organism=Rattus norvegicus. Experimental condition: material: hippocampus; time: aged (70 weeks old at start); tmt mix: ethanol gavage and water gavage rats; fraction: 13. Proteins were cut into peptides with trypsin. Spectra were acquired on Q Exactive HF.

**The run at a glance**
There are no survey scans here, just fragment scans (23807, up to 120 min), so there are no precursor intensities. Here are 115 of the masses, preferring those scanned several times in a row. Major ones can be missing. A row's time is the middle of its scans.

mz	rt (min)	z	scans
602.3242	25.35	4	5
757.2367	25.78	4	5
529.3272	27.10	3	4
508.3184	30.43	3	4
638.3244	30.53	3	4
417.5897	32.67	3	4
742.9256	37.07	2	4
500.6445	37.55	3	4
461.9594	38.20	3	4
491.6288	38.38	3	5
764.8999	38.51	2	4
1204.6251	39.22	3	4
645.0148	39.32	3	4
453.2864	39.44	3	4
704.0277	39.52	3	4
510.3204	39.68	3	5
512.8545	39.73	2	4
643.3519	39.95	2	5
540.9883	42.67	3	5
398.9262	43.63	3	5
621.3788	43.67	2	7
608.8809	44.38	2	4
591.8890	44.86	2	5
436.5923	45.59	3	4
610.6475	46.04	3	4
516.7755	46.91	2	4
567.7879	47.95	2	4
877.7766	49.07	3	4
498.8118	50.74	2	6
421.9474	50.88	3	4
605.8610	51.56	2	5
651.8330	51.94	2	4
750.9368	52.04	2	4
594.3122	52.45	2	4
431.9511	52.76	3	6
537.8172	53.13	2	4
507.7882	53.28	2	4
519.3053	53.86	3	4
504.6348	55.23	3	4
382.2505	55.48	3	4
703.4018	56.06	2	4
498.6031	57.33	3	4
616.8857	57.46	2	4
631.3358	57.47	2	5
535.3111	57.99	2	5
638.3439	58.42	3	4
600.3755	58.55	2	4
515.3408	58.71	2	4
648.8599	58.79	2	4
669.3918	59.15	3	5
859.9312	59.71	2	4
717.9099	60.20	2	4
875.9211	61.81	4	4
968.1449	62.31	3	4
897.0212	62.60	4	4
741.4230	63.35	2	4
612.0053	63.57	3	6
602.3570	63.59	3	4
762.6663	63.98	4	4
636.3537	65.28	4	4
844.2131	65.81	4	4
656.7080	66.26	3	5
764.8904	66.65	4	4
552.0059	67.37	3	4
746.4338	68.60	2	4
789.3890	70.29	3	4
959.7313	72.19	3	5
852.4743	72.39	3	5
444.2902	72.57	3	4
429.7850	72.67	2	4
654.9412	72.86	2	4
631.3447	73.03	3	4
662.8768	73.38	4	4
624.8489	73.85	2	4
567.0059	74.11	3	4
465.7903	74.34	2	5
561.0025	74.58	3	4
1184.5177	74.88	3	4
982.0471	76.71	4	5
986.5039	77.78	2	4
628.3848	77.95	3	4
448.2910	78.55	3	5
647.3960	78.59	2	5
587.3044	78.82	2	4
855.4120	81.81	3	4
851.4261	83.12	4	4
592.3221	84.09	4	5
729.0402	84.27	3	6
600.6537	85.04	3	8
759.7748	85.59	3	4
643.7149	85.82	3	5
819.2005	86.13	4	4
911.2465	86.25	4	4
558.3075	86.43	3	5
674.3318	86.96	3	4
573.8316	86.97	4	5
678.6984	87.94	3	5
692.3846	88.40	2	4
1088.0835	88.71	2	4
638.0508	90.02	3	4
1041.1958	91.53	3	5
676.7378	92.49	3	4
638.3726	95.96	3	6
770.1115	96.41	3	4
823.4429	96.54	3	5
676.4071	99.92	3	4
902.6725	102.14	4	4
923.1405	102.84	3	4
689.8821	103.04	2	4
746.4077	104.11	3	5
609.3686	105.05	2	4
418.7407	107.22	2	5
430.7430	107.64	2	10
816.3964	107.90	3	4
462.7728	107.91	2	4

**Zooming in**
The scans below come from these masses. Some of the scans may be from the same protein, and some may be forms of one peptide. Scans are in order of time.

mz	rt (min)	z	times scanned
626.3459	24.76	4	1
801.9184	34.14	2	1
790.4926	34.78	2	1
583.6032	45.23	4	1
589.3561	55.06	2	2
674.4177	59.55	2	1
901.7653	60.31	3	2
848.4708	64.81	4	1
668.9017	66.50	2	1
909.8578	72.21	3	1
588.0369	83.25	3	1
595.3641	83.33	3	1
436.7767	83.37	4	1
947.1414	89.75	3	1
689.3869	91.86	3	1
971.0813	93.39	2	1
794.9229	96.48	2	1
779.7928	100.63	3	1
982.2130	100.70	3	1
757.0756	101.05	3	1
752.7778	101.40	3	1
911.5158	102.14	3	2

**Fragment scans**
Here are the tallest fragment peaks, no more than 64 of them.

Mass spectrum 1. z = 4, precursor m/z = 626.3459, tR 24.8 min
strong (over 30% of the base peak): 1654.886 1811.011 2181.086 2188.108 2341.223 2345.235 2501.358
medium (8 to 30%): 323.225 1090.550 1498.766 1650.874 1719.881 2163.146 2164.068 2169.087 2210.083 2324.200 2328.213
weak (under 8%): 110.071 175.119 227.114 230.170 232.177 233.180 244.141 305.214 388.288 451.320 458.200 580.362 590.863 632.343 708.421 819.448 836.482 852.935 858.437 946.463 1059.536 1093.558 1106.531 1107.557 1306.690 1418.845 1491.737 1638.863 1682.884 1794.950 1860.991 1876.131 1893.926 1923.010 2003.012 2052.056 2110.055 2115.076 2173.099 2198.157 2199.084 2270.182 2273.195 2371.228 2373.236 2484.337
Matched peaks: 451.320 (y1+) | 580.362 (y2+) | 708.421 (y3+) | 836.482 (y4+) | 1106.531 (b6+) | 1794.950 (b9+) | 1923.010 (b10+) | 2052.056 (b11+) | 819.448 (y4-NH3+) | 305.214 (intact tag)
Proposed sequence: (tmtpro)-EREEEEQK(tmtpro)QQEK(tmtpro) [0.90]

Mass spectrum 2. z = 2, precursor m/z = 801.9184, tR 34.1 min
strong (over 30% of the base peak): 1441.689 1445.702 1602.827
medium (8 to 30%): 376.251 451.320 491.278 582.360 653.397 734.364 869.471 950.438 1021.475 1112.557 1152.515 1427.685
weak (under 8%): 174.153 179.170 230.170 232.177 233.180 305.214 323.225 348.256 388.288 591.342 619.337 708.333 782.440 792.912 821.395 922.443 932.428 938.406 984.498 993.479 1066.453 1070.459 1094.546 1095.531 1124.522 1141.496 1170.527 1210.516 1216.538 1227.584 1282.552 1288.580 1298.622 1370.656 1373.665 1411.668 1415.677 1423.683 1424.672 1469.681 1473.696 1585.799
Matched peaks: 451.320 (y1+) | 582.360 (y2+) | 653.397 (y3+) | 782.440 (y4+) | 869.471 (y5+) | 984.498 (y6+) | 1112.557 (y7+) | 1227.584 (y8+) | 376.251 (b1+) | 491.278 (b2+) | 619.337 (b3+) | 734.364 (b4+) | 821.395 (b5+) | 950.438 (b6+) | 1021.475 (b7+) | 1152.515 (b8+) | 1094.546 (y7-H2O+) | 1095.531 (y7-NH3+) | 932.428 (b6-H2O+) | 348.256 (a1+) | 591.342 (a3+) | 922.443 (a6+) | 993.479 (a7+) | 1124.522 (a8+) | 792.912 (precursor-H2O++) | 1602.827 (precursor+) | 305.214 (intact tag)
Proposed sequence: (tmtpro)-ADQDSEAMK(tmtpro) [0.99]

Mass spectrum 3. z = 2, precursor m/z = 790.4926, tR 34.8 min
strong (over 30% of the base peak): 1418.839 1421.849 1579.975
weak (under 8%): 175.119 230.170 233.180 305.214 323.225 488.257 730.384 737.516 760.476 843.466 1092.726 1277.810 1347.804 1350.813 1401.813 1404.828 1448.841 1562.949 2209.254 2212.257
Matched peaks: 175.119 (y1+) | 488.257 (y4+) | 730.384 (y6+) | 843.466 (y7+) | 737.516 (b1+) | 1092.726 (b4+) | 1277.810 (b6+) | 1579.975 (precursor+) | 305.214 (intact tag)
Proposed sequence: (tmtpro)-K(tmtpro)ILENAQR [0.90]

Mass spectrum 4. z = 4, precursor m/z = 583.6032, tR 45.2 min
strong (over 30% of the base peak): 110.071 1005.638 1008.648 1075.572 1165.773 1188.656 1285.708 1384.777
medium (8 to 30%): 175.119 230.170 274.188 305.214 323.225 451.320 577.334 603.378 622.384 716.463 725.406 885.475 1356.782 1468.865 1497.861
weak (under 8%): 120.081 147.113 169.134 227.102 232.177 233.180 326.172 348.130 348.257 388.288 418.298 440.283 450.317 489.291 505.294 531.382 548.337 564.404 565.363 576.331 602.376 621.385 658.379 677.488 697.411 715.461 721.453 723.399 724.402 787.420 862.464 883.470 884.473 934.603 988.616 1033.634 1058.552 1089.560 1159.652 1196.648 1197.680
Matched peaks: 451.320 (y1+) | 565.363 (y2+) | 622.384 (y3+) | 721.453 (y4+) | 1075.572 (b7+) | 1188.656 (b8+) | 1285.708 (b9+) | 1384.777 (b10+) | 1497.861 (b11+) | 548.337 (y2-NH3+) | 1058.552 (b7-NH3+) | 348.257 (a1+) | 1356.782 (a10+) | 326.172 (int(DLP)) | 110.071 (imm H) | 305.214 (intact tag)
Proposed sequence: (tmtpro)-AGRPHHDLPVILVGNK(tmtpro) [0.99]

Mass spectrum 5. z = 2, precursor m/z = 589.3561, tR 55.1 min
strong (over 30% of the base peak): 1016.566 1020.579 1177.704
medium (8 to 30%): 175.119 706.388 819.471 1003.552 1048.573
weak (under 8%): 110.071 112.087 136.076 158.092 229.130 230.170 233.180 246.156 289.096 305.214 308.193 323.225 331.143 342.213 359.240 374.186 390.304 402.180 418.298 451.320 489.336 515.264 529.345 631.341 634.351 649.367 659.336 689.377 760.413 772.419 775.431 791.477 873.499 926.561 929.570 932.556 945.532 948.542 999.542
Matched peaks: 175.119 (y1+) | 246.156 (y2+) | 359.240 (y3+) | 529.345 (y5+) | 689.377 (y6+) | 760.413 (y7+) | 418.298 (b1+) | 489.336 (b2+) | 649.367 (b3+) | 706.388 (b4+) | 819.471 (b5+) | 932.556 (b6+) | 158.092 (y1-NH3+) | 229.130 (y2-NH3+) | 342.213 (y3-NH3+) | 390.304 (a1+) | 791.477 (a5+) | 1177.704 (precursor+) | 112.087 (imm R-NH3) | 305.214 (intact tag)
Proposed sequence: (tmtpro)-LAC(cam)GIIAR [0.99]

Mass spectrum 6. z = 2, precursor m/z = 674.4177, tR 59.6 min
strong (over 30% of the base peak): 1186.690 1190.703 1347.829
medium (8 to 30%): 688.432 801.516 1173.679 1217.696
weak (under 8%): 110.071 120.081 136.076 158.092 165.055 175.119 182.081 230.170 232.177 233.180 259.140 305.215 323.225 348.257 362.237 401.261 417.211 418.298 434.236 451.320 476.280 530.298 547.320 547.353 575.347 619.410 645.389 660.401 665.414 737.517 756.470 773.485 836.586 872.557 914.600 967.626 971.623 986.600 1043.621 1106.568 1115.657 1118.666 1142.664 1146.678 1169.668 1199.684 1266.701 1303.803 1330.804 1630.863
Matched peaks: 175.119 (y1+) | 434.236 (y4+) | 547.320 (y5+) | 660.401 (y6+) | 773.485 (y7+) | 872.557 (y8+) | 986.600 (y9+) | 362.237 (b1+) | 476.280 (b2+) | 575.347 (b3+) | 688.432 (b4+) | 801.516 (b5+) | 914.600 (b6+) | 971.623 (b7+) | 158.092 (y1-NH3+) | 259.140 (y2-NH3+) | 417.211 (y4-NH3+) | 530.298 (y5-NH3+) | 547.353 (a3+) | 665.414 (precursor-H2O++) | 1347.829 (precursor+) | 305.215 (intact tag)
Proposed sequence: (tmtpro)-GNVILIGTTR [0.99]

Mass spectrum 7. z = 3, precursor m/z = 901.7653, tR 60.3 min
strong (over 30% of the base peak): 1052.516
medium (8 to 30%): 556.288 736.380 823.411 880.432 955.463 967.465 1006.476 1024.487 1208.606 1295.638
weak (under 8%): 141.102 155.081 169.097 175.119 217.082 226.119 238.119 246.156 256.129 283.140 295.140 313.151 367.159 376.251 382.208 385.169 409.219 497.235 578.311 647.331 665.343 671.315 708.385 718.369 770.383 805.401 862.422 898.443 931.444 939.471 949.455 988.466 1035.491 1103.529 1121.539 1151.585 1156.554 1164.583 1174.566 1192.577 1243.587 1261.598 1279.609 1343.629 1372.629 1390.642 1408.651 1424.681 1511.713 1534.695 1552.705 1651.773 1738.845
Matched peaks: 175.119 (y1+) | 246.156 (y2+) | 409.219 (y3+) | 556.288 (y4+) | 671.315 (y5+) | 770.383 (y6+) | 898.443 (y7+) | 955.463 (y8+) | 1052.516 (y9+) | 1151.585 (y10+) | 1208.606 (y11+) | 1295.638 (y12+) | 1424.681 (y13+) | 1511.713 (y14+) | 376.251 (b1+) | 578.311 (b3+) | 665.343 (b4+) | 736.380 (b5+) | 823.411 (b6+) | 880.432 (b7+) | 967.465 (b8+) | 1024.487 (b9+) | 1121.539 (b10+) | 1192.577 (b11+) | 1279.609 (b12+) | 1408.651 (b13+) | 1552.705 (b15+) | 1651.773 (b16+) | 1035.491 (y9-NH3+) | 647.331 (b4-H2O+) | 718.369 (b5-H2O+) | 805.401 (b6-H2O+) | 862.422 (b7-H2O+) | 949.455 (b8-H2O+) | 1006.476 (b9-H2O+) | 1103.529 (b10-H2O+) | 1174.566 (b11-H2O+) | 1261.598 (b12-H2O+) | 1390.642 (b13-H2O+) | 1534.695 (b15-H2O+) | 708.385 (a5+) | 939.471 (a8+) | 1164.583 (a11+) | 141.102 (int(PA-CO)) | 155.081 (int(GP)) | 169.097 (int(PA)) | 217.082 (int(SE)) | 226.119 (int(GPA)) | 238.119 (int(PAS-H2O)) | 256.129 (int(PAS)) | 283.140 (int(PGQ)) | 313.151 (int(SGPA)) | 382.208 (int(VPGQ)) | 385.169 (int(PASE)) | 497.235 (int(PGQVD))
Proposed sequence: (tmtpro)-ASDSASGSGPASESGVPGQVDFYAR [0.99]

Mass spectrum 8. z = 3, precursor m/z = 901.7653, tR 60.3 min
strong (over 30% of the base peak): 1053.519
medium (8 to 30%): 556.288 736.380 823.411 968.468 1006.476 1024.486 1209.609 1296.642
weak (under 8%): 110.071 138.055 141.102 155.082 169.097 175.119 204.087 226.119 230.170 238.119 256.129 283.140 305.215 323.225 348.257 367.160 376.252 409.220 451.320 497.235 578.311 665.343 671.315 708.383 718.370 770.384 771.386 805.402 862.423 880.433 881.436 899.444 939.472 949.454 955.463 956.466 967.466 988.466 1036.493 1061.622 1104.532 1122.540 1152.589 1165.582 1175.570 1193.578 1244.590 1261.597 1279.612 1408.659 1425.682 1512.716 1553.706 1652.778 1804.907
Same precursor as scan 7 and at about the same time. Recurring here: scan 7's b12+, b13+, y1+, y3+, y4+, y5+, y6+ and y8+.
Matched peaks: 175.119 (y1+) | 409.220 (y3+) | 556.288 (y4+) | 671.315 (y5+) | 770.384 (y6+) | 955.463 (y8+) | 376.252 (b1+) | 578.311 (b3+) | 665.343 (b4+) | 736.380 (b5+) | 823.411 (b6+) | 880.433 (b7+) | 967.466 (b8+) | 1024.486 (b9+) | 1279.612 (b12+) | 1408.659 (b13+) | 718.370 (b5-H2O+) | 805.402 (b6-H2O+) | 862.423 (b7-H2O+) | 949.454 (b8-H2O+) | 1006.476 (b9-H2O+) | 1261.597 (b12-H2O+) | 348.257 (a1+) | 708.383 (a5+) | 939.472 (a8+) | 226.119 (int(GPA)) | 238.119 (int(PAS-H2O)) | 256.129 (int(PAS)) | 283.140 (int(PGQ)) | 497.235 (int(PGQVD)) | 305.215 (intact tag)
Proposed sequence: (tmtpro)-ASDSASGSGPASESGVPGQVDFYAR [0.99]

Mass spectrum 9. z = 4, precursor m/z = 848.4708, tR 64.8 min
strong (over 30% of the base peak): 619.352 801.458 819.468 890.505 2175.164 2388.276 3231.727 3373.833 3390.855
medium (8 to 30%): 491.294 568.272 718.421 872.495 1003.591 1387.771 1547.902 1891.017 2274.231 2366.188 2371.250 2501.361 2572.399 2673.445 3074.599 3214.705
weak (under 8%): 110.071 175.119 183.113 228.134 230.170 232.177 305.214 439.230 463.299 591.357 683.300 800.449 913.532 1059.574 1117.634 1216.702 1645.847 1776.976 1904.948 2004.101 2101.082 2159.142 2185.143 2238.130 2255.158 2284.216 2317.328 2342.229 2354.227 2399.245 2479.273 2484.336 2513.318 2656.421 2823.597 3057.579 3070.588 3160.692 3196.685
Matched peaks: 175.119 (y1+) | 439.230 (y3+) | 568.272 (y4+) | 683.300 (y5+) | 1547.902 (y7+) | 1776.976 (y9+) | 1891.017 (y10+) | 2004.101 (y11+) | 1059.574 (y12++) | 2175.164 (y13+) | 2274.231 (y14+) | 2388.276 (y15+) | 2501.361 (y16+) | 2572.399 (y17+) | 2673.445 (y18+) | 491.294 (b1+) | 619.352 (b2+) | 718.421 (b3+) | 819.468 (b4+) | 890.505 (b5+) | 1003.591 (b6+) | 1117.634 (b7+) | 1216.702 (b8+) | 1387.771 (b10+) | 2823.597 (b17+) | 2371.250 (y15-NH3+) | 2484.336 (y16-NH3+) | 2656.421 (y18-NH3+) | 801.458 (b4-H2O+) | 872.495 (b5-H2O+) | 463.299 (a1+) | 591.357 (a2+) | 3390.855 (precursor+) | 228.134 (int(QV)) | 305.214 (intact tag)
Proposed sequence: (tmtpro)-WQVTAINVGNINNDK(tmtpro)K(tmtpro)DETYR [0.99]

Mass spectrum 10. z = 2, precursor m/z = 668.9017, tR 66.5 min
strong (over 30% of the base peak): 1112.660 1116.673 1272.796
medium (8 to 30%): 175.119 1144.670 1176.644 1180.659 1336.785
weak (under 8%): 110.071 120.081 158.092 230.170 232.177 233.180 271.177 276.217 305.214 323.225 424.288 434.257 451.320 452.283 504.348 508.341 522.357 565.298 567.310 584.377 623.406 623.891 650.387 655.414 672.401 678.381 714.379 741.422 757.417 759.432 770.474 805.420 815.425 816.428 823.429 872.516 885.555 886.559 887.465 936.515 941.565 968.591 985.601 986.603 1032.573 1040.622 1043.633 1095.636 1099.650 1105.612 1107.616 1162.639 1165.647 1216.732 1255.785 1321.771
Matched peaks: 175.119 (y1+) | 885.555 (y8+) | 823.429 (b5+) | 936.515 (b6+) | 158.092 (y1-NH3+) | 271.177 (y2-NH3+) | 584.377 (y5-NH3+) | 672.401 (b4-CH4SO+) | 759.432 (b5-CH4SO+) | 805.420 (b5-H2O+) | 872.516 (b6-CH4SO+) | 985.601 (b7-CH4SO+) | 1032.573 (b7-NH3+) | 1144.670 (b8-H2O+) | 1336.785 (precursor+) | 305.214 (intact tag) | 886.559 (y8+ M+1) | 986.603 (b7-CH4SO+ M+1)
Proposed sequence: (tmtpro)-M(ox)GINSILLR [0.90]

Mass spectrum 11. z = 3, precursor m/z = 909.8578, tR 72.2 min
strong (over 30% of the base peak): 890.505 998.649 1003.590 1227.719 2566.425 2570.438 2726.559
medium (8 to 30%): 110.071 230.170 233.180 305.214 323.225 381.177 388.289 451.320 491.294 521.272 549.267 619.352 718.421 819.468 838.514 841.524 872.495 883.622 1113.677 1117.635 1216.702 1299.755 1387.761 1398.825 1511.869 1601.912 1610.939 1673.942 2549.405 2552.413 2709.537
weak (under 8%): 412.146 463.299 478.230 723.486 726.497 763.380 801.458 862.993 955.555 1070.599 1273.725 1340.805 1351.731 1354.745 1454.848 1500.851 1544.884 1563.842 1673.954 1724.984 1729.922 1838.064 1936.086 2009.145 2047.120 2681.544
Relative to scan 9, the neutral mass is about 663.30 Da lighter. Shared peaks include scan 9's b2+, b3+, b4+, b5+, b6+, b7+, b8+ and b10+. Moved by the same mass: scan 9's y9+ to 1113.677 (y4+ here), y10+ to 1227.719 (y5+ here), y11+ to 1340.805 (y6+ here), y13+ to 1511.869 (y8+ here), y14+ to 1610.939 (y9+ here).
Matched peaks: 451.320 (y1+) | 883.622 (y2+) | 998.649 (y3+) | 1113.677 (y4+) | 1227.719 (y5+) | 1340.805 (y6+) | 1454.848 (y7+) | 1511.869 (y8+) | 1610.939 (y9+) | 1724.984 (y10+) | 862.993 (y10++) | 1838.064 (y11+) | 491.294 (b1+) | 619.352 (b2+) | 718.421 (b3+) | 819.468 (b4+) | 890.505 (b5+) | 1003.590 (b6+) | 1117.635 (b7+) | 1216.702 (b8+) | 1273.725 (b9+) | 1387.761 (b10+) | 1500.851 (b11+) | 1729.922 (b13+) | 801.458 (b4-H2O+) | 872.495 (b5-H2O+) | 463.299 (a1+) | 305.214 (intact tag)
Proposed sequence: (tmtpro)-WQVTAINVGNINN(deam)DK(tmtpro)K(tmtpro) [0.98]

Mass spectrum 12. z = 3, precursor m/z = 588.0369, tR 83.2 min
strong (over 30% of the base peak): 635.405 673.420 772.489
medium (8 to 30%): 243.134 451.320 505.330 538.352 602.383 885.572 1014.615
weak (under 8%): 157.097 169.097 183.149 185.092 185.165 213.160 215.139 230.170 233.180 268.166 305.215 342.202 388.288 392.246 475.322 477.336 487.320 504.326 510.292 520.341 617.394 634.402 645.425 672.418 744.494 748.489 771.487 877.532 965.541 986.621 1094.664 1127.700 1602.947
Matched peaks: 451.320 (y1+) | 538.352 (y2+) | 635.405 (y3+) | 748.489 (y4+) | 877.532 (y5+) | 392.246 (b1+) | 505.330 (b2+) | 602.383 (b3+) | 673.420 (b4+) | 772.489 (b5+) | 885.572 (b6+) | 1014.615 (b7+) | 1127.700 (b8+) | 520.341 (y2-H2O+) | 617.394 (y3-H2O+) | 487.320 (b2-H2O+) | 477.336 (a2+) | 645.425 (a4+) | 744.494 (a5+) | 986.621 (a7+) | 157.097 (int(PS-CO)) | 169.097 (int(PA)) | 185.092 (int(PS)) | 185.165 (int(VL-CO)) | 213.160 (int(VL)) | 215.139 (int(LE-CO)) | 243.134 (int(LE)) | 268.166 (int(PAV)) | 342.202 (int(VLE)) | 510.292 (int(PAVLE)) | 305.215 (intact tag)
Proposed sequence: (tmtpro)-SIPAVLEIPSK(tmtpro) [0.99]

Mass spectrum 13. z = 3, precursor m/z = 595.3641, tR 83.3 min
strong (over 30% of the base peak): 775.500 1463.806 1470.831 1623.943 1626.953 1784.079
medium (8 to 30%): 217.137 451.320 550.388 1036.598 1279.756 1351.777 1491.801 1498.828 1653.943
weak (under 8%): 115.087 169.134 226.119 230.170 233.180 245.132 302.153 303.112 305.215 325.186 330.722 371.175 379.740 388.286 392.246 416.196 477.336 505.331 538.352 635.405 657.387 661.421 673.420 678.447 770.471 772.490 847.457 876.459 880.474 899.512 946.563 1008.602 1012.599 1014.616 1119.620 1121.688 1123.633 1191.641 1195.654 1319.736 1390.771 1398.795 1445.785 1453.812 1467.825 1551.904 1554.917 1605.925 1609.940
Matched peaks: 451.320 (y1+) | 538.352 (y2+) | 635.405 (y3+) | 899.512 (y5+) | 1012.599 (y6+) | 1279.756 (y9+) | 392.246 (b1+) | 505.331 (b2+) | 673.420 (b4+) | 772.490 (b5+) | 1036.598 (b7+) | 477.336 (a2+) | 1008.602 (a7+) | 1784.079 (precursor+) | 305.215 (intact tag)
Proposed sequence: (tmtpro)-SIPAVLEIPSK(tmtpro) with a sodium ion in place of a proton (+21.982 Da); the site is not settled [0.40]

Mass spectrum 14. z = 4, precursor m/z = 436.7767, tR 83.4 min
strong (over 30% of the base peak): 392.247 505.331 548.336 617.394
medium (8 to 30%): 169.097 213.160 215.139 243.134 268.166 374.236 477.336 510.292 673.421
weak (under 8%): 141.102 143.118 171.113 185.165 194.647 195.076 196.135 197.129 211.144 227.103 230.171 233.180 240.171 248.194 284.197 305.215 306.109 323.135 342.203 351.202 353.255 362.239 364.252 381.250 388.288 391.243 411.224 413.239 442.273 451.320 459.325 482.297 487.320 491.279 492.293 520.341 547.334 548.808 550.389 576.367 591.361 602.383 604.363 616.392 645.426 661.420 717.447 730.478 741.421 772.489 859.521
Compared with scan 12, the neutral mass is about 18.01 Da lighter. Shared peaks include scan 12's b1+, b2+, b3+, b4+, b5+ and y1+. Shifted by that mass: scan 12's y2+ to 520.341, y3+ to 617.394, y4+ to 730.478, y5+ to 859.521.
Matched peaks: 451.320 (y1+) | 520.341 (y2+) | 617.394 (y3+) | 730.478 (y4+) | 859.521 (y5+) | 392.247 (b1+) | 505.331 (b2+) | 602.383 (b3+) | 673.421 (b4+) | 772.489 (b5+) | 487.320 (b2-H2O+) | 364.252 (a1+) | 477.336 (a2+) | 645.426 (a4+) | 141.102 (int(PA-CO)) | 143.118 (int(AV-CO)) | 169.097 (int(PA)) | 171.113 (int(AV)) | 185.165 (int(VL-CO)) | 211.144 (int(IP)) | 213.160 (int(VL)) | 215.139 (int(LE-CO)) | 243.134 (int(LE)) | 268.166 (int(PAV)) | 284.197 (int(AVL)) | 342.203 (int(VLE)) | 381.250 (int(IPAV)) | 413.239 (int(AVLE)) | 510.292 (int(PAVLE)) | 305.215 (intact tag)
Proposed sequence: (tmtpro)-SIPAVLEIPS(-h2o)K(tmtpro) [0.90]

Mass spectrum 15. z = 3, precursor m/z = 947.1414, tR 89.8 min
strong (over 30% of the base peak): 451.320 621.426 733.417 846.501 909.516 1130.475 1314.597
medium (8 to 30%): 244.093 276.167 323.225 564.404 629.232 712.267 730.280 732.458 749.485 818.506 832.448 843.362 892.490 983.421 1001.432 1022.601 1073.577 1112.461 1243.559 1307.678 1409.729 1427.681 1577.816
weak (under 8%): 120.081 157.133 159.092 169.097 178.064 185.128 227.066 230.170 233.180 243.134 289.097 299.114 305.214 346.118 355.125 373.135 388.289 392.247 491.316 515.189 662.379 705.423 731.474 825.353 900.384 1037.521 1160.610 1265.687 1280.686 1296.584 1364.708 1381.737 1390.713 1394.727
Matched peaks: no ion series assigned
Proposed sequence: unknown

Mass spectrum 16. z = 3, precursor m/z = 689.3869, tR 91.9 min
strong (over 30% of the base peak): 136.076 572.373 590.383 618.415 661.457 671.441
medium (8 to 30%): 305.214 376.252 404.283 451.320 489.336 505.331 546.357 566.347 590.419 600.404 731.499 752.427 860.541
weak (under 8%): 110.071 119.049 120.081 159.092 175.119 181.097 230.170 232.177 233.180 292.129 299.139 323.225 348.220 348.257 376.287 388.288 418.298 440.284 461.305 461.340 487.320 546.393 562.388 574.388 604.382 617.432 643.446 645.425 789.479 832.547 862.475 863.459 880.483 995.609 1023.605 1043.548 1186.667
Matched peaks: 451.320 (y1+) | 566.347 (y2+) | 752.427 (y3+) | 880.483 (y4+) | 1043.548 (y5+) | 418.298 (b1+) | 505.331 (b2+) | 618.415 (b3+) | 731.499 (b4+) | 860.541 (b5+) | 1023.605 (b6+) | 1186.667 (b7+) | 862.475 (y4-H2O+) | 863.459 (y4-NH3+) | 487.320 (b2-H2O+) | 600.404 (b3-H2O+) | 590.419 (a3+) | 832.547 (a5+) | 995.609 (a6+) | 136.076 (imm Y) | 159.092 (imm W) | 305.214 (intact tag)
Proposed sequence: (tmtpro)-LSLIEYYQWDK(tmtpro) [0.99]

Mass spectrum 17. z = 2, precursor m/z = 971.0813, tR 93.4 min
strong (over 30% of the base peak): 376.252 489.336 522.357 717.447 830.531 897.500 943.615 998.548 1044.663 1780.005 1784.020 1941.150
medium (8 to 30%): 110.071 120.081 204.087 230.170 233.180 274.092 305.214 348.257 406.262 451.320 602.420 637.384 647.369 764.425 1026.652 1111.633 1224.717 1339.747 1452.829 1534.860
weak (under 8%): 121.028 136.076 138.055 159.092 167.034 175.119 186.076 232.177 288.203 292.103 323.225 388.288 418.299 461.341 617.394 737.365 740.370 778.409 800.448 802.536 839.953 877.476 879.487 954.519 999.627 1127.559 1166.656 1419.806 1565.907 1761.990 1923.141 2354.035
Matched peaks: 451.320 (y1+) | 998.548 (y6+) | 1111.633 (y7+) | 1339.747 (y9+) | 1452.829 (y10+) | 1565.907 (y11+) | 376.252 (b1+) | 489.336 (b2+) | 602.420 (b3+) | 830.531 (b5+) | 943.615 (b6+) | 348.257 (a1+) | 461.341 (a2+) | 802.536 (a5+) | 1941.150 (precursor+) | 305.214 (intact tag)
Proposed sequence: (tmtpro)-ALLLDISDTMIK(tmtpro) [0.40]; or (tmtpro)-ALLLIDSDTMIK(tmtpro) [0.15]
The peaks leave doubt about the order of one residue pair.

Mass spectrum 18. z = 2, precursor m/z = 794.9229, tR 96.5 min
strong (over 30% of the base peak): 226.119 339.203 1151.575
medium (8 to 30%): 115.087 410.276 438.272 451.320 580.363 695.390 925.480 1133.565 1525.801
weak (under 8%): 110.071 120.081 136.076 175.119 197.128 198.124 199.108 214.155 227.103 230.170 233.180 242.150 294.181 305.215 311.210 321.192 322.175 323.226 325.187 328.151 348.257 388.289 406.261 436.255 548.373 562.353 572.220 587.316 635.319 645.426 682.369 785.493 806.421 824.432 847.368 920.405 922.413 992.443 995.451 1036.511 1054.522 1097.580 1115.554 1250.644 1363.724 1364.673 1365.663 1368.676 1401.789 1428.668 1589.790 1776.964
Matched peaks: no ion series assigned
Proposed sequence: no peptide assigned

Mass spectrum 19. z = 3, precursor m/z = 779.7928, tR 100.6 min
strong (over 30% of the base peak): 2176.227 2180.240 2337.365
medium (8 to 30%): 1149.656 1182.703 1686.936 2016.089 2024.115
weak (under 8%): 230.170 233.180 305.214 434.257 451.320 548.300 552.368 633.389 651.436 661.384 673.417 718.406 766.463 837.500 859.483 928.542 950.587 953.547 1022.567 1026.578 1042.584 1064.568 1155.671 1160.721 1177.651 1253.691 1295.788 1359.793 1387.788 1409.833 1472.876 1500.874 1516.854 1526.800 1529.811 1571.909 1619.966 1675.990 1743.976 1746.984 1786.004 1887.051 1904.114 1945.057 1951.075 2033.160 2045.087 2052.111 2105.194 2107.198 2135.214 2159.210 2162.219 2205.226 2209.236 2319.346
Matched peaks: no ion series assigned
Proposed sequence: unknown

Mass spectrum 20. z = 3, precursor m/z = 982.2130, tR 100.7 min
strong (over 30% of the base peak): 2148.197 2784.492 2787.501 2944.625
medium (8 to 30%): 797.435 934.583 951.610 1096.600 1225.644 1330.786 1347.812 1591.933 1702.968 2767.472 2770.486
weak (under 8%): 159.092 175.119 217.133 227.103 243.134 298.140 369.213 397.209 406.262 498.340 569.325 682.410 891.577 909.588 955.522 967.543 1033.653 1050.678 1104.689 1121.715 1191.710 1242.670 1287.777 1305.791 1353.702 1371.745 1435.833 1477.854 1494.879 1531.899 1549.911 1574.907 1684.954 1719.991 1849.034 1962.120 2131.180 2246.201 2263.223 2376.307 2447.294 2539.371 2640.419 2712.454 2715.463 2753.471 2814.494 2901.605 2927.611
Matched peaks: 175.119 (y1+) | 498.340 (y4+) | 951.610 (y8+) | 1050.678 (y9+) | 1121.715 (y10+) | 1347.812 (y12+) | 1494.879 (y13+) | 1591.933 (y14+) | 1719.991 (y15+) | 1849.034 (y16+) | 1962.120 (y17+) | 2148.197 (y18+) | 2263.223 (y19+) | 2376.307 (y20+) | 2539.371 (y21+) | 406.262 (b1+) | 569.325 (b2+) | 682.410 (b3+) | 797.435 (b4+) | 1096.600 (b6+) | 1225.644 (b7+) | 1353.702 (b8+) | 2447.294 (b18+) | 934.583 (y8-NH3+) | 1033.653 (y9-NH3+) | 1104.689 (y10-NH3+) | 1330.786 (y12-NH3+) | 1477.854 (y13-NH3+) | 1574.907 (y14-NH3+) | 1702.968 (y15-NH3+) | 2131.180 (y18-NH3+) | 2246.201 (y19-NH3+) | 2640.419 (b20-NH3+) | 2753.471 (b21-NH3+) | 2944.625 (precursor+) | 227.103 (int(PE)) | 243.134 (int(LE)) | 298.140 (int(PEA)) | 397.209 (int(PEAV)) | 159.092 (imm W)
Proposed sequence: (tmtpro)-TYLDWLEQPFPEAVPSLRPLLR [0.99]

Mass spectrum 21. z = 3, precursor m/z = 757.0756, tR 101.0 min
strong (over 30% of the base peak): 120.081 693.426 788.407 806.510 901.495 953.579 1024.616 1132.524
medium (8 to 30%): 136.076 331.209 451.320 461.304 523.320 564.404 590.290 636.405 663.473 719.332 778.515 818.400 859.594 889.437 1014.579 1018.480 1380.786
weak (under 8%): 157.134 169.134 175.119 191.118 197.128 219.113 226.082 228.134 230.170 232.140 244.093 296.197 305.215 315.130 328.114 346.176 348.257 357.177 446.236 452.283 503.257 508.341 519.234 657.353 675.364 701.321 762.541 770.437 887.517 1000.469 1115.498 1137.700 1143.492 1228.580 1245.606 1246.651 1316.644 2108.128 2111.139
Matched peaks: 175.119 (y1+) | 232.140 (y2+) | 331.209 (y3+) | 446.236 (y4+) | 503.257 (y5+) | 590.290 (y6+) | 719.332 (y7+) | 818.400 (y8+) | 889.437 (y9+) | 1018.480 (y10+) | 1132.524 (y11+) | 1245.606 (y12+) | 1316.644 (y13+) | 452.283 (b1+) | 523.320 (b2+) | 636.405 (b3+) | 693.426 (b4+) | 806.510 (b5+) | 953.579 (b6+) | 1024.616 (b7+) | 1137.700 (b8+) | 1380.786 (b10+) | 701.321 (y7-H2O+) | 1000.469 (y10-H2O+) | 1115.498 (y11-NH3+) | 1228.580 (y12-NH3+) | 778.515 (a5+) | 191.118 (int(FA-CO)) | 219.113 (int(FA)) | 226.082 (int(NE-H2O)) | 228.134 (int(IN)) | 244.093 (int(NE)) | 315.130 (int(NEA)) | 357.177 (int(INE)) | 120.081 (imm F) | 305.215 (intact tag)
Proposed sequence: (tmtpro)-FALGIFAINEAVESGDVGR [0.99]

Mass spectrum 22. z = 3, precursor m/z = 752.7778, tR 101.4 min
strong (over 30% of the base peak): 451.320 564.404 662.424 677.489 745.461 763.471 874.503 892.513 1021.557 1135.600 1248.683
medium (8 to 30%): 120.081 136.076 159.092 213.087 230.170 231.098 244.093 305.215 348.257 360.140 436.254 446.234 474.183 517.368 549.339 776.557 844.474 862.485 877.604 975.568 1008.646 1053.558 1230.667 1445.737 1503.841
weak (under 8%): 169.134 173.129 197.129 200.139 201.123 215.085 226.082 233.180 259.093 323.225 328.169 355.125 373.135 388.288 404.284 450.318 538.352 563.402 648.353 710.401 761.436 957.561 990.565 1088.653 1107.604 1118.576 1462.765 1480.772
Matched peaks: 451.320 (y1+) | 564.404 (y2+) | 677.489 (y3+) | 776.557 (y4+) | 877.604 (y5+) | 1008.646 (y6+) | 436.254 (b1+) | 549.339 (b2+) | 662.424 (b3+) | 763.471 (b4+) | 892.513 (b5+) | 1021.557 (b6+) | 1135.600 (b7+) | 1248.683 (b8+) | 1480.772 (b10+) | 745.461 (b4-H2O+) | 874.503 (b5-H2O+) | 1118.576 (b7-NH3+) | 1230.667 (b8-H2O+) | 1462.765 (b10-H2O+) | 1107.604 (a7+) | 173.129 (int(TV-CO)) | 201.123 (int(TV)) | 213.087 (int(TE-H2O)) | 226.082 (int(EN-H2O)) | 231.098 (int(TE)) | 244.093 (int(EN)) | 259.093 (int(EE)) | 355.125 (int(EEN-H2O)) | 360.140 (int(TEE)) | 373.135 (int(EEN)) | 474.183 (int(TEEN)) | 305.215 (intact tag)
Proposed sequence: (tmtpro)-MLITEENLMTVIIK(tmtpro) [0.99]

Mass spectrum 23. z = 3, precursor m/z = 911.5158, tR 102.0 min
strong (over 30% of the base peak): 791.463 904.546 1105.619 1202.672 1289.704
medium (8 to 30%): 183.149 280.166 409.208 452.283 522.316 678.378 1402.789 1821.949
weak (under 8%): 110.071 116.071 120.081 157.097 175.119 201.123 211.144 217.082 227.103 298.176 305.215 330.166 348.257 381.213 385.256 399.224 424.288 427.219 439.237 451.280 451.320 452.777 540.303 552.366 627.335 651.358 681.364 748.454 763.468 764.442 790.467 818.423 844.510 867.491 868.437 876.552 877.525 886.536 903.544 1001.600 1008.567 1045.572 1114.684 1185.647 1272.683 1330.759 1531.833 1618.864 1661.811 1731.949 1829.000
Matched peaks: 175.119 (y1+) | 385.256 (y3+) | 522.316 (y4+) | 651.358 (y5+) | 764.442 (y6+) | 877.525 (y7+) | 1008.567 (y8+) | 1105.619 (y9+) | 1202.672 (y10+) | 1289.704 (y11+) | 1402.789 (y12+) | 1531.833 (y13+) | 1618.864 (y14+) | 1731.949 (y15+) | 1829.000 (y16+) | 452.283 (b1+) | 678.378 (b3+) | 791.463 (b4+) | 904.546 (b5+) | 1001.600 (b6+) | 1114.684 (b7+) | 1330.759 (b9+) | 1185.647 (y10-NH3+) | 1272.683 (y11-NH3+) | 886.536 (b5-H2O+) | 424.288 (a1+) | 763.468 (a4+) | 876.552 (a5+) | 183.149 (int(LP-CO)) | 201.123 (int(LS)) | 211.144 (int(LP)) | 217.082 (int(SE)) | 227.103 (int(PE)) | 280.166 (int(PLS-H2O)) | 298.176 (int(PLS)) | 330.166 (int(LSE)) | 427.219 (int(PLSE)) | 439.237 (int(PPML)) | 540.303 (int(PLSEL)) | 627.335 (int(PLSELS)) | 681.364 (int(PPMLIE)) | 110.071 (imm H) | 120.081 (imm F) | 305.215 (intact tag)
Proposed sequence: (tmtpro)-FPELLPLSELSPPMLIEHPLR [0.99]

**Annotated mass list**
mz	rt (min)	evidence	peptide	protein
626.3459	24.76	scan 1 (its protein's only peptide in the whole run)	(tmtpro)-EREEEEQK(tmtpro)QQEK(tmtpro)	Zrsr2 (rests on one peptide)
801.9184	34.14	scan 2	(tmtpro)-ADQDSEAMK(tmtpro)	Tln2
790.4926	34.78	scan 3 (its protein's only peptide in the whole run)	(tmtpro)-K(tmtpro)ILENAQR	Stat1 (rests on one peptide)
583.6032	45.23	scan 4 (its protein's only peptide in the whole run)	(tmtpro)-AGRPHHDLPVILVGNK(tmtpro)	Rem2 (rests on one peptide)
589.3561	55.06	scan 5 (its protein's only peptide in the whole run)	(tmtpro)-LAC(cam)GIIAR	Ccs (rests on one peptide)
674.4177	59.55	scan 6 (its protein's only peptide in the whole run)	(tmtpro)-GNVILIGTTR	Eml1 (rests on one peptide)
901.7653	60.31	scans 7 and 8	(tmtpro)-ASDSASGSGPASESGVPGQVDFYAR	Pdk1
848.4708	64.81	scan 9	(tmtpro)-WQVTAINVGNINNDK(tmtpro)K(tmtpro)DETYR	Gria2
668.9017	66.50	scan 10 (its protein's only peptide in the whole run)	(tmtpro)-M(ox)GINSILLR	Tmem35a (rests on one peptide)
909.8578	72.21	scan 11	(tmtpro)-WQVTAINVGNINN(deam)DK(tmtpro)K(tmtpro)	Gria2
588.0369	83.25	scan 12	(tmtpro)-SIPAVLEIPSK(tmtpro)	Atp6v1f
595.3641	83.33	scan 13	(tmtpro)-SIPAVLEIPSK(tmtpro) and a sodium ion in place of a proton (+21.982 Da), position not fixed by the fragments (only a guess)	Atp6v1f, if the peptide is right
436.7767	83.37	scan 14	(tmtpro)-SIPAVLEIPS(-h2o)K(tmtpro)	Atp6v1f
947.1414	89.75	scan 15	unknown	-
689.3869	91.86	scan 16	(tmtpro)-LSLIEYYQWDK(tmtpro)	Gria2
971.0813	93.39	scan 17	(tmtpro)-ALLLDISDTMIK(tmtpro) (only a guess)	-
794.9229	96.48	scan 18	unknown	-
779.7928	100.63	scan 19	unknown	-
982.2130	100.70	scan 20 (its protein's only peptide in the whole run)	(tmtpro)-TYLDWLEQPFPEAVPSLRPLLR	Mboat7 (rests on one peptide)
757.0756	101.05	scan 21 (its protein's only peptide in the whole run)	(tmtpro)-FALGIFAINEAVESGDVGR	Iqgap1 (rests on one peptide)
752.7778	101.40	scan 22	(tmtpro)-MLITEENLMTVIIK(tmtpro)	Ubr2
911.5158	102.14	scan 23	(tmtpro)-FPELLPLSELSPPMLIEHPLR	Ubr2

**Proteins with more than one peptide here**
- Scans 9, 11 and 16: 3 peptides of Glutamate receptor 2 (Gria2, P19491). These scans cover residues 137-147 and 173-193 of its 883 residues.
- Scans 22 and 23: 2 peptides of E3 ubiquitin-protein ligase (Ubr2, D5MTH0). These scans cover residues 430-443 and 634-654 of its 1755 residues.